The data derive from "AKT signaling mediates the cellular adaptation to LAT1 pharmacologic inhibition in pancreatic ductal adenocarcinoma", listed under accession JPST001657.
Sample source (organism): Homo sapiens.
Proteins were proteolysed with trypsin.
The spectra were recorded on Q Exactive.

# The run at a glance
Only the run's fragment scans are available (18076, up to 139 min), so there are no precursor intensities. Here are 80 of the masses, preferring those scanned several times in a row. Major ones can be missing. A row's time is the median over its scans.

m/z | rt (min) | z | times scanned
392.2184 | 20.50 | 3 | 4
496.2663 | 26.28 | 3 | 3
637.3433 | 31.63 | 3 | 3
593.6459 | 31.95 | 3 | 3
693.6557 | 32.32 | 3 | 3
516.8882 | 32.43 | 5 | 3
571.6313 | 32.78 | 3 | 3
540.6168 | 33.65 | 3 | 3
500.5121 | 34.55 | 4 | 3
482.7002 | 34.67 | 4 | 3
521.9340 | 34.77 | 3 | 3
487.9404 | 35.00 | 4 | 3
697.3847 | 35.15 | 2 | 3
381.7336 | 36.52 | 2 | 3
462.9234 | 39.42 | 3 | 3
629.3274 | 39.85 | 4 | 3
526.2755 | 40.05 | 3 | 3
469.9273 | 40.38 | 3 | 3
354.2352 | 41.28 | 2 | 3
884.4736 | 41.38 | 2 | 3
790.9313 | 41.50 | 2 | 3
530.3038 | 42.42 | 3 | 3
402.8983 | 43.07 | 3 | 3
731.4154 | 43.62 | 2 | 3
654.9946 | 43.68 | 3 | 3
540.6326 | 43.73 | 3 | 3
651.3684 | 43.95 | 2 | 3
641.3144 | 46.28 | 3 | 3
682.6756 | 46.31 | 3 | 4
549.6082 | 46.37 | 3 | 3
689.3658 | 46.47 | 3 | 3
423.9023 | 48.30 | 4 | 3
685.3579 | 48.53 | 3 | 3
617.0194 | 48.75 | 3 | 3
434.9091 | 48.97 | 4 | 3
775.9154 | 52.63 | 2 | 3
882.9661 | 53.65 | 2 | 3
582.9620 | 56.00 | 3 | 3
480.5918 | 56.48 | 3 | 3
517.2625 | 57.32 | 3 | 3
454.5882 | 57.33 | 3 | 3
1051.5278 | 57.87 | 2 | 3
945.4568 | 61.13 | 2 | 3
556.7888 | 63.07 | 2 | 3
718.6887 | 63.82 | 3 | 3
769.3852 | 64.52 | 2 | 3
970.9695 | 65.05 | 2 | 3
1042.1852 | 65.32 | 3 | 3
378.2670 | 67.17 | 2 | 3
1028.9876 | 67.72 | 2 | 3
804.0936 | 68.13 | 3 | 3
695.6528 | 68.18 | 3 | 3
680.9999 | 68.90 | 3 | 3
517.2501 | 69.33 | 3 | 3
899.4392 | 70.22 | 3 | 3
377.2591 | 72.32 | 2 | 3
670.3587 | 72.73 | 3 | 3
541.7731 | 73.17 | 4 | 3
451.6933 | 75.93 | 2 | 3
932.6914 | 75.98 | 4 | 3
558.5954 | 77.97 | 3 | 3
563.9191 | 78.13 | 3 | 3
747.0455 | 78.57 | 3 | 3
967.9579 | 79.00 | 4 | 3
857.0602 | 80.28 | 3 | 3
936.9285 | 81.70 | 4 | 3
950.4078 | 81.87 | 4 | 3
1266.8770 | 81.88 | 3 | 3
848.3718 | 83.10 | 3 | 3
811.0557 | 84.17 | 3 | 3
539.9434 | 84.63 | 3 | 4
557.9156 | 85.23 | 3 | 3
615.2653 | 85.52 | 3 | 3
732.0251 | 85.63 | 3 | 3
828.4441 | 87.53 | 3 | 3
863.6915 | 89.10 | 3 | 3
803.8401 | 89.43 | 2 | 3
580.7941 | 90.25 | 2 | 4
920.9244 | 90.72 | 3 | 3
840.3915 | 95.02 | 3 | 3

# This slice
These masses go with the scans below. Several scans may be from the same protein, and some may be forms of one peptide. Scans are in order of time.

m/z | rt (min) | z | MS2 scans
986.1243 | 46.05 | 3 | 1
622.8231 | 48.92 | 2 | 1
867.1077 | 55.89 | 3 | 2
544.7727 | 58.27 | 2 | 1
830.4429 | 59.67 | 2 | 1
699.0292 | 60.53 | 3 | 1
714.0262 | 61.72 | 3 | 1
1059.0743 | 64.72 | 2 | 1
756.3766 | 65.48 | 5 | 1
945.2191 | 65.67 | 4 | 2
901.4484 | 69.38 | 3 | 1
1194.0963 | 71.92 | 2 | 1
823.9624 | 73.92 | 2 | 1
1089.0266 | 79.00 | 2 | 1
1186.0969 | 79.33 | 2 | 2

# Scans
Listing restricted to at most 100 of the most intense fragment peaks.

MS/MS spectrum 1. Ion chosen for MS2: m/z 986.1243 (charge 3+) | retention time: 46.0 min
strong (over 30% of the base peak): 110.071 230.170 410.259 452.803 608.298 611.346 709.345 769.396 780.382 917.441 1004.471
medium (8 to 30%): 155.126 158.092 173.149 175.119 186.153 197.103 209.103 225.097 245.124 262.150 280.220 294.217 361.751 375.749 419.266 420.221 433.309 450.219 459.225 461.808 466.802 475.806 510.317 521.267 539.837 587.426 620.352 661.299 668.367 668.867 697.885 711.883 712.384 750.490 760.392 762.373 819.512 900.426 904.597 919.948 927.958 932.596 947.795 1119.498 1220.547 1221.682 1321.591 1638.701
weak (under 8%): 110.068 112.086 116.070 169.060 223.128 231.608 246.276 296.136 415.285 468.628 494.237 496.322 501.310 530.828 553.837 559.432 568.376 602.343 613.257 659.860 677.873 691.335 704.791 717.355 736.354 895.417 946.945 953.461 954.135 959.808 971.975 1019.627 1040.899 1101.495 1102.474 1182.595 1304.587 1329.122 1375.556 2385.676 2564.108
First choice: [TMT6plex]-K[TMT6plex]YS[Phospho]ISSDNSDTTDSHATSTSASR, 70%; or [TMT6plex]-K[TMT6plex]YSIS[Phospho]SDNSDTTDSHATSTSASR, 25%
Localization is not certain.
Peak labels for the leading candidate: {"y8": 780.382, "imm(H)": 110.071, "y10": 1004.471, "y7": 709.345, "intact tag": 230.170, "b7-H3PO4²⁺": 611.346, "b10-H3PO4²⁺": 769.396, "b3-H3PO4²⁺": 410.259, "y6": 608.298, "y9": 917.441, "b1": 587.426, "y1": 175.119, "b8-H3PO4²⁺+i": 668.867, "b4-H3PO4²⁺": 466.802, "y13": 1321.591, "y11": 1119.498, "b8-H3PO4²⁺": 668.367, "y5": 521.267, "SH internal": 225.097, "y12": 1220.547, "b2²⁺": 375.749, "b13-H3PO4²⁺": 927.958, "b3-H3PO4": 819.512, "b1²⁺": 294.217, "SH-CO internal": 197.103, "y4": 420.221, "HA internal": 209.103, "y2-NH3": 245.124, "y9²⁺": 459.225, "y2": 262.150, "y1-NH3": 158.092, "b5-H3PO4²⁺": 510.317, "b7-H3PO4": 1221.682, "b2": 750.490, "b9-H3PO4²⁺+i": 712.384, "y9-H2O²⁺": 450.219, "b4-H3PO4": 932.596, "y8-H2O": 762.373, "y13²⁺": 661.299, "b9-H3PO4²⁺": 711.883, "y7-H2O": 691.335, "y11-NH3": 1102.474, "precursor-H3PO4³⁺": 953.461, "b5-H3PO4": 1019.627, "y11-H2O": 1101.495, "y6-NH3²⁺": 296.136, "b8²⁺": 717.355, "a1": 559.432, "imm(R-NH3)": 112.086, "b6-H3PO4²⁺": 553.837}

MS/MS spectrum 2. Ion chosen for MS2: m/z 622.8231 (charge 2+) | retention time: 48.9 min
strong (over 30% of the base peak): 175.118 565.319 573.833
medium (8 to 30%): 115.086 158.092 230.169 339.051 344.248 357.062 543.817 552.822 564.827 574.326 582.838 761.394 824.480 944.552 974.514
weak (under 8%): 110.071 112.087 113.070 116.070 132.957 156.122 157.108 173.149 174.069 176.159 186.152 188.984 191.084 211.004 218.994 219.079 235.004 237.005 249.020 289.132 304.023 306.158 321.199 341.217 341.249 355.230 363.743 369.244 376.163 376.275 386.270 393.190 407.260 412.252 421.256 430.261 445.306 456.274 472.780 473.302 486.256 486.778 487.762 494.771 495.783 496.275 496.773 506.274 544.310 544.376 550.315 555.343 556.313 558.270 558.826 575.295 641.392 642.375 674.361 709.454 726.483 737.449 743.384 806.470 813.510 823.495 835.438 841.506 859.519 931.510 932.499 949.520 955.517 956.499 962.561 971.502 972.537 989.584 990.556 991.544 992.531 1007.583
First choice: [TMT6plex]-RSVS[Phospho]LSMR, 99%
Peak labels: {"precursor-H3PO4²⁺": 573.833, "y1": 175.118, "intact tag": 230.169, "y7-H3PO4": 761.394, "y1-NH3": 158.092, "imm(R-NH3)": 112.087, "b6-H3PO4²⁺": 421.256, "y2-NH3": 289.132, "b1": 386.270, "b6-H3PO4": 841.506, "b4-H3PO4²⁺": 321.199, "b4-H3PO4": 641.392, "y4": 506.274, "y5-H3PO4": 575.295, "y2": 306.158, "y6-H3PO4": 674.361, "b2-NH3": 456.274, "b3-NH3": 555.343, "y3": 393.190, "a3": 544.376, "y1-H2O": 157.108, "b7-H3PO4²⁺": 486.778, "y3-NH3": 376.163, "a2": 445.306, "b2": 473.302}

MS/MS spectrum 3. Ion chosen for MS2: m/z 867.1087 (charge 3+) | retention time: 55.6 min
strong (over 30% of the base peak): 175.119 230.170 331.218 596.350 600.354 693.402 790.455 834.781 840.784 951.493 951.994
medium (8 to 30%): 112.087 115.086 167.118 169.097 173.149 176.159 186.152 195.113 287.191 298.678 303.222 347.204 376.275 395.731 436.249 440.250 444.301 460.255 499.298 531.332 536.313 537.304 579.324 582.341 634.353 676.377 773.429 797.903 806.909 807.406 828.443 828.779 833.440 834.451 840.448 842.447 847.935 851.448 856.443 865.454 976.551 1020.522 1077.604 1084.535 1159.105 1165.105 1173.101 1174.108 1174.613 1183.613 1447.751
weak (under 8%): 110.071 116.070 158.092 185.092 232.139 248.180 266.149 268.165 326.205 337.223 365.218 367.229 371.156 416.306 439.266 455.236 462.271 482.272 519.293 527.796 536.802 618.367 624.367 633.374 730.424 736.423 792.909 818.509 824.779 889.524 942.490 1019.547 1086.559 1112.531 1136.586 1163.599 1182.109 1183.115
First choice: [TMT6plex]-TLSS[Phospho]PSNRPSGETSVPPPPAVGR, 85%; or [TMT6plex]-TLSSPS[Phospho]NRPSGETSVPPPPAVGR, 10%
Localization is not certain.
Peak labels for the leading candidate: {"y8": 790.455, "intact tag": 230.170, "b4-H3PO4": 600.354, "y19²⁺+i": 951.994, "b1": 331.218, "y19²⁺": 951.493, "y1": 175.119, "y7": 693.402, "y6": 596.350, "b2": 444.301, "y15": 1447.751, "y8-NH3": 773.429, "y5": 499.298, "y6-NH3": 579.324, "b3": 531.332, "y7²⁺": 347.204, "imm(R-NH3)": 112.087, "y11": 1077.604, "precursor-H3PO4³⁺": 834.451, "a1": 303.222, "y7-NH3": 676.377, "y8²⁺": 395.731, "PP internal": 195.113, "b14-H3PO4²⁺+i": 807.406, "b14-H3PO4²⁺": 806.909, "b15-H3PO4²⁺": 856.443, "PPPPA internal": 460.255, "y6²⁺": 298.678, "y10": 976.551, "PP-CO internal": 167.118, "PA internal": 169.097, "a2": 416.306, "y9": 889.524, "b8-H3PO4²⁺": 527.796, "PPAV internal": 365.218, "PPA internal": 266.149, "PPPAV internal": 462.271, "PS internal": 185.092, "PSNR internal": 455.236, "PAV internal": 268.165, "y1-NH3": 158.092, "PPPAVG internal": 519.293, "y2": 232.139, "PSGE internal": 371.156, "y19-H2O²⁺": 942.490, "y5-NH3": 482.272}

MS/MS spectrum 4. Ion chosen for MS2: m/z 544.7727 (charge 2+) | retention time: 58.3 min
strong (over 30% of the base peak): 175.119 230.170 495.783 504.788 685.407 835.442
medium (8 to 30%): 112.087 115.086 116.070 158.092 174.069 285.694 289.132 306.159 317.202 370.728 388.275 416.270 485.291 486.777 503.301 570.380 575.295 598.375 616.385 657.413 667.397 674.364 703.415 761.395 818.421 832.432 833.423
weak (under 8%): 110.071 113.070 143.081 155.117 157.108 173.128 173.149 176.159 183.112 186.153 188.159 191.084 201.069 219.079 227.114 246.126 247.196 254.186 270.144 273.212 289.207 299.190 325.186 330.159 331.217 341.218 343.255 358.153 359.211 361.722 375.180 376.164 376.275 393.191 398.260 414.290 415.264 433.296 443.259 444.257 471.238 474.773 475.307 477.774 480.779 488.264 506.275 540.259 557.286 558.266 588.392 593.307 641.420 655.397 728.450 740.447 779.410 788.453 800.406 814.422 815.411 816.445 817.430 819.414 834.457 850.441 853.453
Against scan 2, this peptide measures about 156.10 Da lighter. Shared peaks include that scan's y1, y2, y3 and y4. Shifted by that mass: scan 2's b2 to 317.202 (b1 here).
First choice: [TMT6plex]-SVS[Phospho]LSMR, 90%; or [TMT6plex]-SVSLS[Phospho]MR, 5%
Localization is not certain.
Peak labels for the leading candidate: {"precursor-H3PO4²⁺": 495.783, "y1": 175.119, "intact tag": 230.170, "b5-H3PO4": 685.407, "y1-NH3": 158.092, "b1": 317.202, "b4-H3PO4": 598.375, "b2": 416.270, "b3-H3PO4": 485.291, "imm(R-NH3)": 112.087, "y2": 306.159, "y5-H3PO4": 575.295, "y2-NH3": 289.132, "a2": 388.275, "y6-H3PO4": 674.364, "a1": 289.207, "y4": 506.275, "SM-CO internal": 191.084, "b6-H3PO4": 816.445, "y3-NH3": 376.164, "y3": 393.191, "y3-H2O": 375.180, "SM-H2O internal": 201.069, "b2-H2O": 398.260, "y4-H2O": 488.264, "SM internal": 219.079, "y1-H2O": 157.108}

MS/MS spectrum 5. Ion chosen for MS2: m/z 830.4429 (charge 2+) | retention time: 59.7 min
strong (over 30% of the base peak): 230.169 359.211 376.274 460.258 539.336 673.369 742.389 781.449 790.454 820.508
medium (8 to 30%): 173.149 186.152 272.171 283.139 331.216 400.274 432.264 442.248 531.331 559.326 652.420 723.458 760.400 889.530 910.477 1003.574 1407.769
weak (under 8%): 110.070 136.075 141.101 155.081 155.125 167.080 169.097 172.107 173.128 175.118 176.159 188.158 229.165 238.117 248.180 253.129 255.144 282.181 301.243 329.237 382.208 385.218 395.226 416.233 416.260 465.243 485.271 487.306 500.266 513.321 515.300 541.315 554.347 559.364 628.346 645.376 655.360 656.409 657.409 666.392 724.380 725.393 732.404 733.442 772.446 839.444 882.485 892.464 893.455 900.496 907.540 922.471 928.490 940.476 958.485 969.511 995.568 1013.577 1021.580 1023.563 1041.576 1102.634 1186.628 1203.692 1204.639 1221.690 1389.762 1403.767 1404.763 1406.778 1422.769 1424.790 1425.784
First choice: [TMT6plex]-ETVNS[Phospho]PAIYK[TMT6plex], 99%
Peak labels: {"intact tag": 230.169, "y2": 539.336, "y5": 820.508, "b5-H3PO4": 742.389, "b2": 460.258, "y1": 376.274, "b1": 359.211, "precursor-H3PO4²⁺": 781.449, "b4": 673.369, "b3": 559.326, "a1": 331.216, "y3": 652.420, "b7-H3PO4": 910.477, "a3": 531.331, "a2": 432.264, "y7-H3PO4": 1003.574, "y6-H3PO4": 889.530, "y4": 723.458, "b2-H2O": 442.248, "b3-H2O": 541.315, "b8-H3PO4": 1023.563, "PA internal": 169.097, "a4": 645.376, "b6-H3PO4": 839.444, "b9-H3PO4": 1186.628, "y9-H3PO4": 1203.692, "b4-H2O": 655.360, "PAI internal": 282.181, "imm(Y)": 136.075, "PA-CO internal": 141.101, "y8-H3PO4": 1102.634}

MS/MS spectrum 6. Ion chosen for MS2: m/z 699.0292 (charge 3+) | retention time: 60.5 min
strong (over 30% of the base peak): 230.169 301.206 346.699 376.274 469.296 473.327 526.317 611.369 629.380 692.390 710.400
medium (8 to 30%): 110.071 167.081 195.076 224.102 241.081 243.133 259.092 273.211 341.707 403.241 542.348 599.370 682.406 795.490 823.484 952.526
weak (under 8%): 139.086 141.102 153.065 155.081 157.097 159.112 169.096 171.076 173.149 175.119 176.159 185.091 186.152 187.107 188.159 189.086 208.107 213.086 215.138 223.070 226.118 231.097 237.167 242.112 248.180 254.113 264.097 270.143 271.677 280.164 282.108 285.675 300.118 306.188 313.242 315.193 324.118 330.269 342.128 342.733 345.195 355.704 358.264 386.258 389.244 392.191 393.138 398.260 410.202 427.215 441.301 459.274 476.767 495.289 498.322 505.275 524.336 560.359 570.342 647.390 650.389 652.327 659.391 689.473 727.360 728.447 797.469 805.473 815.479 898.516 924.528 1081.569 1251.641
First choice: [TMT6plex]-APAGPSLEETSVSS[Phospho]PK[TMT6plex], 95%; or [TMT6plex]-APAGPSLEETSVS[Phospho]SPK[TMT6plex], 5%
Localization is not certain.
Peak labels for the leading candidate: {"y2": 473.327, "b4": 526.317, "intact tag": 230.169, "b6": 710.400, "b6-H2O": 692.390, "y4-H3PO4": 629.380, "b1": 301.206, "b3": 469.296, "y1": 376.274, "b7": 823.484, "b8": 952.526, "y3-H3PO4": 542.348, "PS-H2O internal": 167.081, "a7": 795.490, "a6": 682.406, "a1": 273.211, "GPS-H2O internal": 224.102, "EE internal": 259.092, "LE internal": 243.133, "EE-H2O internal": 241.081, "SV-CO internal": 159.112, "TS-H2O internal": 171.076, "ET-H2O internal": 213.086, "y4-H3PO4²⁺": 315.193, "PS internal": 185.091, "b9": 1081.569, "a3": 441.301, "b2": 398.260, "b7-H2O": 805.473, "PS-CO internal": 157.097, "ET internal": 231.097, "SV internal": 187.107, "y4": 727.360, "PAG internal": 226.118, "LE-CO internal": 215.138, "PAGPS internal": 410.202, "GPS internal": 242.112, "b11-H2O": 1251.641, "a8": 924.528, "TS internal": 189.086, "PA-CO internal": 141.102, "PSLE internal": 427.215, "y1-H2O": 358.264, "y6-H3PO4": 815.479, "y5-H3PO4": 728.447, "a4": 498.322, "PA internal": 169.096, "y2²⁺": 237.167, "GP internal": 155.081, "y3-H3PO4²⁺": 271.677}

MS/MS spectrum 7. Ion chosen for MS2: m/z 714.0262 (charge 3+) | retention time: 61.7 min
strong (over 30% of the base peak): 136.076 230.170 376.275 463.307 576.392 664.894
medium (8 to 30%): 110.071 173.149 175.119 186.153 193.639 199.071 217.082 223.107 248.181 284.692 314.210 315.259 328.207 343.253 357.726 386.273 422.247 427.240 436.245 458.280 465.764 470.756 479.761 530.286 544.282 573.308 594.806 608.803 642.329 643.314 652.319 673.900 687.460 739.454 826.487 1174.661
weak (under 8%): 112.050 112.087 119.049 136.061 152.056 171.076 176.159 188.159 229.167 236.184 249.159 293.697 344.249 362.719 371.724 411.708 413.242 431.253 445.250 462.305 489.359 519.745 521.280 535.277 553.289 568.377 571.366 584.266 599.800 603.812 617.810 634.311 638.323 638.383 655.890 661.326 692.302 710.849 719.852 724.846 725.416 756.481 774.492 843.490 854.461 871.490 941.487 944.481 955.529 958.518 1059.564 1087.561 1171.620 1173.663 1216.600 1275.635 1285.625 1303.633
First choice: [TMT6plex]-RLS[Phospho]SSESEESYLSK[TMT6plex], 75%; or [TMT6plex]-RLSS[Phospho]SESEESYLSK[TMT6plex], 25%
Localization is not certain.
Peak labels for the leading candidate: {"y2": 463.307, "intact tag": 230.170, "imm(Y)": 136.076, "y1": 376.275, "y3": 576.392, "b3-H3PO4²⁺": 284.692, "y4": 739.454, "b9-H3PO4²⁺": 608.803, "b8-H3PO4²⁺": 544.282, "y5": 826.487, "b10-H3PO4²⁺": 652.319, "b6-H3PO4²⁺": 436.245, "b4-H3PO4²⁺": 328.207, "b7-H3PO4²⁺": 479.761, "b1²⁺": 193.639, "SE-H2O internal": 199.071, "b1": 386.273, "SE internal": 217.082, "y6": 955.529, "b10-H2O²⁺": 692.302, "b6-H3PO4": 871.490, "b3-H3PO4": 568.377, "b7-H2O²⁺": 519.745, "b10-H3PO4": 1303.633, "b8-H2O²⁺": 584.266, "b5-H2O²⁺": 411.708, "b5-H3PO4²⁺": 371.724, "b8-H3PO4": 1087.561, "b9-H3PO4": 1216.600, "imm(R-NH3)": 112.087, "b7-H3PO4": 958.518}

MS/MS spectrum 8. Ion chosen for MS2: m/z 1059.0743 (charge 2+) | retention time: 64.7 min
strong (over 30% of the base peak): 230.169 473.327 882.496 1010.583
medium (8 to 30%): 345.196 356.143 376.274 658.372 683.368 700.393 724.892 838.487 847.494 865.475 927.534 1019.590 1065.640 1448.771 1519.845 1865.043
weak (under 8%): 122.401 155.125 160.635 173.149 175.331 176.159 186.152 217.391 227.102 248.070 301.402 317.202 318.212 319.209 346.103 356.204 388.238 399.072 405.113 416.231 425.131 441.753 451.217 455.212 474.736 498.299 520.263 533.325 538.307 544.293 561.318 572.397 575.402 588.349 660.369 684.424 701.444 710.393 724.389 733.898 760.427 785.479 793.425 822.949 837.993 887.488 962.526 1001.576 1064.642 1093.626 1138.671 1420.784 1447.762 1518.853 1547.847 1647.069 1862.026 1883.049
First choice: [TMT6plex]-DAQRLS[Phospho]PIPEEVPK[TMT6plex], 99%
Peak labels: {"y2": 473.327, "intact tag": 230.169, "b6-H3PO4": 882.496, "y1": 376.274, "y6": 927.534, "PEE internal": 356.143, "b1": 345.196, "b4": 700.393, "b4-NH3": 683.368, "y3": 572.397, "b3": 544.293, "PEEV internal": 455.212, "a1": 317.202, "b11-H3PO4²⁺": 724.389, "b2": 416.231, "b11-H3PO4": 1447.762, "y4": 701.444, "y13-H3PO4²⁺": 837.993, "a2": 388.238, "AQR internal": 356.204}

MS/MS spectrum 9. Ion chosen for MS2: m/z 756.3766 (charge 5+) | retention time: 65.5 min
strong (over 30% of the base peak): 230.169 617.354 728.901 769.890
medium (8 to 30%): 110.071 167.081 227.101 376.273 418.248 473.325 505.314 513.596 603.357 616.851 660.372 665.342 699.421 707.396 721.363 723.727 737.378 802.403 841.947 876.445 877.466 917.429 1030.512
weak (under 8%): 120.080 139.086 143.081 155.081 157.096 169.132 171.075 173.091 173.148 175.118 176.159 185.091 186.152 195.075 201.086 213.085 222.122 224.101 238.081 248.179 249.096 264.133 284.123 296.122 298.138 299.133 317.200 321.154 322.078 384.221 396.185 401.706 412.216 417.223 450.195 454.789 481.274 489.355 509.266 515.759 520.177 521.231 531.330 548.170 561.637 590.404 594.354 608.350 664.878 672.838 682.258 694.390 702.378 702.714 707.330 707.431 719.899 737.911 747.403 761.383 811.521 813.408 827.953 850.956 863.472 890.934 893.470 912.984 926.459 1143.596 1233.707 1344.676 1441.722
First choice: [TMT6plex]-STLESEK[TMT6plex]PGS[Phospho]PEAAETSPPSNIIDHC[Carbamidomethyl]EK[TMT6plex], 99%
Peak labels: {"b7²⁺": 617.354, "intact tag": 230.169, "y11²⁺": 769.890, "b10-H3PO4²⁺": 728.901, "y1": 376.273, "y4": 802.403, "y10²⁺": 721.363, "b12-H3PO4²⁺": 841.947, "y3": 665.342, "imm(H)": 110.071, "y5": 917.429, "y6": 1030.512, "b13-H3PO4²⁺": 877.466, "y11³⁺": 513.596, "SP-H2O internal": 167.081, "b4": 660.372, "b6": 876.445, "y2": 505.314, "PE internal": 227.101, "b2": 418.248, "b7-H2O²⁺": 608.350, "PSN internal": 299.133, "SP internal": 185.091, "b3": 531.330, "PEA internal": 298.138, "PG internal": 155.081, "b14-H3PO4²⁺": 912.984, "SP-CO internal": 157.096, "PGS[Phospho] internal": 322.078, "EA internal": 201.086, "PPSN internal": 396.185, "y10": 1441.722, "PPSNI internal": 509.266, "PSNI internal": 412.216, "b1": 317.200, "AA internal": 143.081, "PGS[Phospho]PE internal": 548.170, "b9²⁺": 694.390, "y9²⁺": 672.838, "y11-NH3²⁺": 761.383, "y4²⁺": 401.706, "b13²⁺": 926.459, "y7": 1143.596, "b7": 1233.707, "y6²⁺": 515.759, "b12²⁺": 890.934, "y9": 1344.676, "EA-CO internal": 173.091, "y12²⁺": 813.408, "b5": 747.403}

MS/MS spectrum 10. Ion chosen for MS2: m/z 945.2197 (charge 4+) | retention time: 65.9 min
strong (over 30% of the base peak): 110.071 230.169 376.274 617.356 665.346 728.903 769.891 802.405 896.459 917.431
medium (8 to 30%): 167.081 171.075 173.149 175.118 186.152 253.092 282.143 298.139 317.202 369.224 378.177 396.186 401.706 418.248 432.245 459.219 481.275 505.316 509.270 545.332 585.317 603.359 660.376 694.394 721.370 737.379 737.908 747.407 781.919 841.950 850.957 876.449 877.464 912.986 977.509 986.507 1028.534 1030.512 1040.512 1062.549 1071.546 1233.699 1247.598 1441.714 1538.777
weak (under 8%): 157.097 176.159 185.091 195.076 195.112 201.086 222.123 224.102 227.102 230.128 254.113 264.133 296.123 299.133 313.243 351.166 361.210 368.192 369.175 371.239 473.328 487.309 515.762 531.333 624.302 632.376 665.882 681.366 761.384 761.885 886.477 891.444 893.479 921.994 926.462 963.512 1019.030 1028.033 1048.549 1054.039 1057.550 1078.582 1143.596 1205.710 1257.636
The same neutral mass as scan 9, in a different charge state and at about the same time. Recurring here: scan 9's y4²⁺, y5, y6, y6²⁺, y7, y10, y10²⁺ and y11²⁺.
First choice: [TMT6plex]-STLESEK[TMT6plex]PGS[Phospho]PEAAETSPPSNIIDHC[Carbamidomethyl]EK[TMT6plex], 95%
Peak labels: {"intact tag": 230.169, "b7²⁺": 617.356, "b10-H3PO4²⁺": 728.903, "y4": 802.405, "y3": 665.346, "y5": 917.431, "y1": 376.274, "y11²⁺": 769.891, "imm(H)": 110.071, "y4²⁺": 401.706, "y6": 1030.512, "y2": 505.316, "PPSN internal": 396.186, "b6": 876.449, "b13-H3PO4²⁺": 877.464, "b4": 660.376, "b15-H3PO4²⁺": 977.509, "b17-H3PO4²⁺": 1071.546, "SPP internal": 282.143, "PPSNI internal": 509.270, "b1": 317.202, "b7": 1233.699, "b12-H3PO4²⁺": 841.950, "y10": 1441.714, "b16-H3PO4²⁺+i": 1028.534, "b9²⁺": 694.394, "b14-H3PO4²⁺": 912.986, "b2": 418.248, "y11": 1538.777, "y5²⁺": 459.219, "y10²⁺": 721.370, "DH internal": 253.092, "PEA internal": 298.139, "b5": 747.407, "SP-H2O internal": 167.081, "b3": 531.333, "SP internal": 185.091, "PE internal": 227.102, "SP-CO internal": 157.097, "SPP-H2O internal": 264.133, "PSN internal": 299.133, "y2-H2O": 487.309, "a7": 1205.710, "y7": 1143.596, "b13²⁺": 926.462, "PP internal": 195.112, "EA internal": 201.086, "b16-H3PO4²⁺": 1028.033, "y11-NH3²⁺+i": 761.885, "a4": 632.376, "b8²⁺": 665.882, "y11-NH3²⁺": 761.384, "PEAA internal": 369.175, "y6²⁺": 515.762, "y8": 1257.636}

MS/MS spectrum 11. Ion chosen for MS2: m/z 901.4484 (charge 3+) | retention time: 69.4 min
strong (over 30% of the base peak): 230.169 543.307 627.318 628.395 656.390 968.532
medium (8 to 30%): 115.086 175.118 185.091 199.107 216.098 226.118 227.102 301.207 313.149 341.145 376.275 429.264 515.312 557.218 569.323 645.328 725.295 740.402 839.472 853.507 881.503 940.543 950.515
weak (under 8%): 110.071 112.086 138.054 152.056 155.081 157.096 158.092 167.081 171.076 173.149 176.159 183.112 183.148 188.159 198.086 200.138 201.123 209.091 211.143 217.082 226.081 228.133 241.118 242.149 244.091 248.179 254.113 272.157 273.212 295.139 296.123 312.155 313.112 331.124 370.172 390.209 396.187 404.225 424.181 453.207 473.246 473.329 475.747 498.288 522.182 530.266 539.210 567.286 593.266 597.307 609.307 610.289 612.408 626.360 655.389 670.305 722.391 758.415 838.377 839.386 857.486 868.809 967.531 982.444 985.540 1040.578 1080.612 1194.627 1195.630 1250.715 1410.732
First choice: [TMT6plex]-AQNLPQSPENTDLQVIPGS[Phospho]QTR, 95%; or [TMT6plex]-AQNLPQSPENTDLQVIPGSQT[Phospho]R, 5%
Localization is not certain.
Peak labels for the leading candidate: {"y6-H3PO4": 627.318, "b4": 656.390, "b3": 543.307, "intact tag": 230.169, "b7": 968.532, "a4": 628.395, "y7-H3PO4": 740.402, "b6": 881.503, "PENTD internal": 557.218, "y8-H3PO4": 839.472, "y1": 175.118, "a3": 515.312, "b7-H2O": 950.515, "b1": 301.207, "b2": 429.264, "PE internal": 227.102, "PQS internal": 313.149, "PQ internal": 226.118, "QS internal": 216.098, "a7": 940.543, "y6": 725.295, "PEN internal": 341.145, "a6": 853.507, "PE-CO internal": 199.107, "SP internal": 185.091, "SP-CO internal": 157.096, "y9-H3PO4": 967.531, "PQS-H2O internal": 295.139, "y5-H3PO4": 530.266, "y3": 404.225, "y10-H3PO4": 1080.612, "y4-H3PO4": 473.246, "PG internal": 155.081, "SP-H2O internal": 167.081, "NL internal": 228.133, "a1": 273.212, "y11-H3PO4": 1195.630, "QS-H2O internal": 198.086, "LQ internal": 242.149, "NTD internal": 331.124, "y1-NH3": 158.092, "NL-CO internal": 200.138, "b9": 1194.627, "LP internal": 211.143, "LP-CO internal": 183.148, "EN internal": 244.091, "imm(R-NH3)": 112.086, "PENTDL internal": 670.305, "TD internal": 217.082, "NTD-H2O internal": 313.112, "y7": 838.377, "PE-H2O internal": 209.091, "y13-H3PO4": 1410.732, "EN-H2O internal": 226.081}

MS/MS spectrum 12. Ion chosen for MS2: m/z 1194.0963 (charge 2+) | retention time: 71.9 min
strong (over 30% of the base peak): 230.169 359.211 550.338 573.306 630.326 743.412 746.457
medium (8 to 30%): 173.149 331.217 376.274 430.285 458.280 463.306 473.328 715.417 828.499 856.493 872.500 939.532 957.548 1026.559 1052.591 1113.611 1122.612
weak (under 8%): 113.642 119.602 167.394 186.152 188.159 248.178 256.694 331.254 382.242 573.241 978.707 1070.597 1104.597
First choice: [TMT6plex]-EVDGLLTSEPM[Oxidation]GS[Phospho]PVSSK[TMT6plex], 90%; or [TMT6plex]-EVDGLLTS[Phospho]EPM[Oxidation]GSPVSSK[TMT6plex], 5%
Localization is not certain.
Peak labels for the leading candidate: {"intact tag": 230.169, "b3": 573.306, "b1": 359.211, "b5": 743.412, "y5": 746.457, "b4": 630.326, "y3": 550.338, "y1": 376.274, "a5": 715.417, "b6": 856.493, "y2": 463.306, "a1": 331.217, "b2": 458.280, "b7-H2O": 939.532, "a6": 828.499, "y7-H3PO4": 872.500, "b7": 957.548, "b8-H2O": 1026.559, "a2": 430.285}

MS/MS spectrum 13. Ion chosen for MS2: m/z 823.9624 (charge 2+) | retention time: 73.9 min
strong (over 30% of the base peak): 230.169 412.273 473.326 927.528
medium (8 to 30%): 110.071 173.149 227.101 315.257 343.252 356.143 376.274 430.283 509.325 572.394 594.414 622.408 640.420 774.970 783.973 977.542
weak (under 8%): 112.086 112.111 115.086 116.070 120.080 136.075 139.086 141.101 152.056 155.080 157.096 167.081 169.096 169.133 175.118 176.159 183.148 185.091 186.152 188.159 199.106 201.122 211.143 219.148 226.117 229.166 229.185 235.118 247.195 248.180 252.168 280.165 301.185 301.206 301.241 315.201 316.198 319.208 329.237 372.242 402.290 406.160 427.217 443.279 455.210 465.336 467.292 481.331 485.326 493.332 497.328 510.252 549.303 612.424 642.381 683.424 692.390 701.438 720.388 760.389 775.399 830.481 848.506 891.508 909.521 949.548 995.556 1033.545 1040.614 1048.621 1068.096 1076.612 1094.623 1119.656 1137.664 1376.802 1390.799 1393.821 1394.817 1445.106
Relative to scan 8, this peptide measures about 470.22 Da lighter. Shared peaks include that scan's y1, y2, y3, y4 and y6.
First choice: [TMT6plex]-LS[Phospho]PIPEEVPK[TMT6plex], 99%
Peak labels: {"y2": 473.326, "intact tag": 230.169, "b2-H3PO4": 412.273, "y6": 927.528, "b1": 343.252, "b3-H3PO4": 509.325, "PEE internal": 356.143, "a1": 315.257, "y1": 376.274, "precursor-H3PO4²⁺": 774.970, "b4-H3PO4": 622.408, "b7-H3PO4": 977.542, "y3": 572.394, "PE internal": 227.101, "a4": 692.390, "y4": 701.438, "PEEV internal": 455.210, "b8-H3PO4": 1076.612, "b6-H3PO4": 848.506, "y8": 1137.664, "PI-CO internal": 183.148, "b2": 510.252, "PE-CO internal": 199.106, "b4": 720.388, "PI internal": 211.143, "y4-H2O": 683.424, "y8-H2O": 1119.656, "y7": 1040.614, "y6-H2O": 909.521, "y5": 830.481}

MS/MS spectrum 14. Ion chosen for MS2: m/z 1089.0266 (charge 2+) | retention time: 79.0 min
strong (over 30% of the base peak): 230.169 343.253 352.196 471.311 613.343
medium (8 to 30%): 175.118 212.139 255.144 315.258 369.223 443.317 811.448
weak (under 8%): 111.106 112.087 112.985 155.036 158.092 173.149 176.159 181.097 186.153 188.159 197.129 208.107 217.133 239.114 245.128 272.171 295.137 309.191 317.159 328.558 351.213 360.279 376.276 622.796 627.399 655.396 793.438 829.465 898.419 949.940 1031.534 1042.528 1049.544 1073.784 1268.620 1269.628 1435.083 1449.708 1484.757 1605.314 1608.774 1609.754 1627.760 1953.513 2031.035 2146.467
First choice: [TMT6plex]-LQPSSS[Phospho]PENSLDPFPPR, 65%; or [TMT6plex]-LQPSS[Phospho]SPENSLDPFPPR, 30%
Localization is not certain.
Peak labels for the leading candidate: {"y5": 613.343, "intact tag": 230.169, "b1": 343.253, "b2": 471.311, "y3-NH3": 352.196, "a1": 315.258, "y3": 369.223, "y1": 175.118, "a2": 443.317, "y2-NH3": 255.144, "b6-H3PO4": 811.448, "PF internal": 245.128, "b4": 655.396, "y3-H2O": 351.213, "y2": 272.171, "y11": 1268.620, "PF-CO internal": 217.133, "a4": 627.399, "imm(R-NH3)": 112.087, "y9": 1042.528, "y15-H3PO4": 1608.774, "y1-NH3": 158.092}

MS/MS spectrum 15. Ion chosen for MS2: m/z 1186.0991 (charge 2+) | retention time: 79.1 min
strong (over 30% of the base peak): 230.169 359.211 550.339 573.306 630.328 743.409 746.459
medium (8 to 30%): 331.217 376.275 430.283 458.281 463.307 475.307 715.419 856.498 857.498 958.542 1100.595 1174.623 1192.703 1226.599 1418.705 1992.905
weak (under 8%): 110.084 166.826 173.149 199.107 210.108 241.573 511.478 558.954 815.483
Compared with scan 12, the neutral mass is about 15.99 Da lighter. Recurring here: scan 12's b3, b4, b5, b6, y1, y2, y3 and y5.
First choice: [TMT6plex]-EVDGLLTSEPMGS[Phospho]PVSSK[TMT6plex], 99%
Peak labels: {"intact tag": 230.169, "b3": 573.306, "b1": 359.211, "b4": 630.328, "y5": 746.459, "y3": 550.339, "b5": 743.409, "y1": 376.275, "y9-H3PO4": 1100.595, "a1": 331.217, "a5": 715.419, "y2": 463.307, "b2": 458.281, "b6+i": 857.498, "b6": 856.498, "a2": 430.283, "y6-H3PO4": 815.483}

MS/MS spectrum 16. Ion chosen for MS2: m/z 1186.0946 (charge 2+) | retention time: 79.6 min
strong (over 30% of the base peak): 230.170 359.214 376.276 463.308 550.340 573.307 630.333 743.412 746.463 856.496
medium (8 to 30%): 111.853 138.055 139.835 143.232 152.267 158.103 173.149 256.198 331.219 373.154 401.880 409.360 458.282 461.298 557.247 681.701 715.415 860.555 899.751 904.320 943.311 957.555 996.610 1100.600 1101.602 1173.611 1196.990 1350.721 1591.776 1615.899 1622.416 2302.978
Same precursor as scan 15. Shared peaks include scan 15's b3, b4, b5, b6, y1, y2, y3 and y5.
First choice: [TMT6plex]-EVDGLLTSEPMGS[Phospho]PVSSK[TMT6plex], 99%
Peak labels: {"intact tag": 230.170, "b3": 573.307, "b5": 743.412, "b4": 630.333, "y3": 550.340, "y5": 746.463, "b1": 359.214, "b6": 856.496, "y2": 463.308, "y1": 376.276, "a5": 715.415, "y9-H3PO4+i": 1101.602, "a1": 331.219, "y9-H3PO4": 1100.600, "b9": 1173.611, "b2": 458.282, "b7": 957.555}

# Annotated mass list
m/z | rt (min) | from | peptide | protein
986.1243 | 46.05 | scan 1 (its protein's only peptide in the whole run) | [TMT6plex]-K[TMT6plex]YS[Phospho]ISSDNSDTTDSHATSTSASR (site uncertain) | JADE2 (rests on one peptide)
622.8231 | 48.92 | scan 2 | [TMT6plex]-RSVS[Phospho]LSMR | BNIP3L
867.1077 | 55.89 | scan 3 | [TMT6plex]-TLSS[Phospho]PSNRPSGETSVPPPPAVGR (site uncertain) | ATXN2L
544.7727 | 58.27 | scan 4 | [TMT6plex]-SVS[Phospho]LSMR (site uncertain) | BNIP3L
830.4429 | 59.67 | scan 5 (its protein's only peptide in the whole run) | [TMT6plex]-ETVNS[Phospho]PAIYK[TMT6plex] | UTP11 (rests on one peptide)
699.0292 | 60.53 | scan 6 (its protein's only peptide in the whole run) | [TMT6plex]-APAGPSLEETSVSS[Phospho]PK[TMT6plex] (site uncertain) | HEATR6 (rests on one peptide)
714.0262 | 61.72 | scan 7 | [TMT6plex]-RLS[Phospho]SSESEESYLSK[TMT6plex] (site uncertain) | RSF1
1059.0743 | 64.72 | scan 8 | [TMT6plex]-DAQRLS[Phospho]PIPEEVPK[TMT6plex] | RSF1
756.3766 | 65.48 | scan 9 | [TMT6plex]-STLESEK[TMT6plex]PGS[Phospho]PEAAETSPPSNIIDHC[Carbamidomethyl]EK[TMT6plex] | RSF1
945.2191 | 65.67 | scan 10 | [TMT6plex]-STLESEK[TMT6plex]PGS[Phospho]PEAAETSPPSNIIDHC[Carbamidomethyl]EK[TMT6plex] | RSF1
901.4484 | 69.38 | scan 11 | [TMT6plex]-AQNLPQSPENTDLQVIPGS[Phospho]QTR (site uncertain) | CNNM3
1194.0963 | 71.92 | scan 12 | [TMT6plex]-EVDGLLTSEPM[Oxidation]GS[Phospho]PVSSK[TMT6plex] (site uncertain) | ATXN2L
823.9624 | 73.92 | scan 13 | [TMT6plex]-LS[Phospho]PIPEEVPK[TMT6plex] | RSF1
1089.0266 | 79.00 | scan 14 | [TMT6plex]-LQPSSS[Phospho]PENSLDPFPPR (site uncertain) | ATXN2L
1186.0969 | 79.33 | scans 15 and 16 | [TMT6plex]-EVDGLLTSEPMGS[Phospho]PVSSK[TMT6plex] | ATXN2L

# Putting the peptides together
- Scans 2 and 4: 2 peptides of BCL2/adenovirus E1B 19 kDa protein-interacting protein 3-like (BNIP3L, O60238). These scans cover residues 163-170 of its 219 residues.
- Scans 3, 12, 14, 15 and 16: 3 peptides of Ataxin-2-like protein (ATXN2L, Q8WWM7). These scans cover residues 421-443, 554-570 and 582-599 of its 1075 residues.
- Scans 7, 8, 9, 10 and 13: 4 peptides of Remodeling and spacing factor 1 (RSF1, Q96T23). These scans cover residues 599-640 and 1243-1256 of its 1441 residues.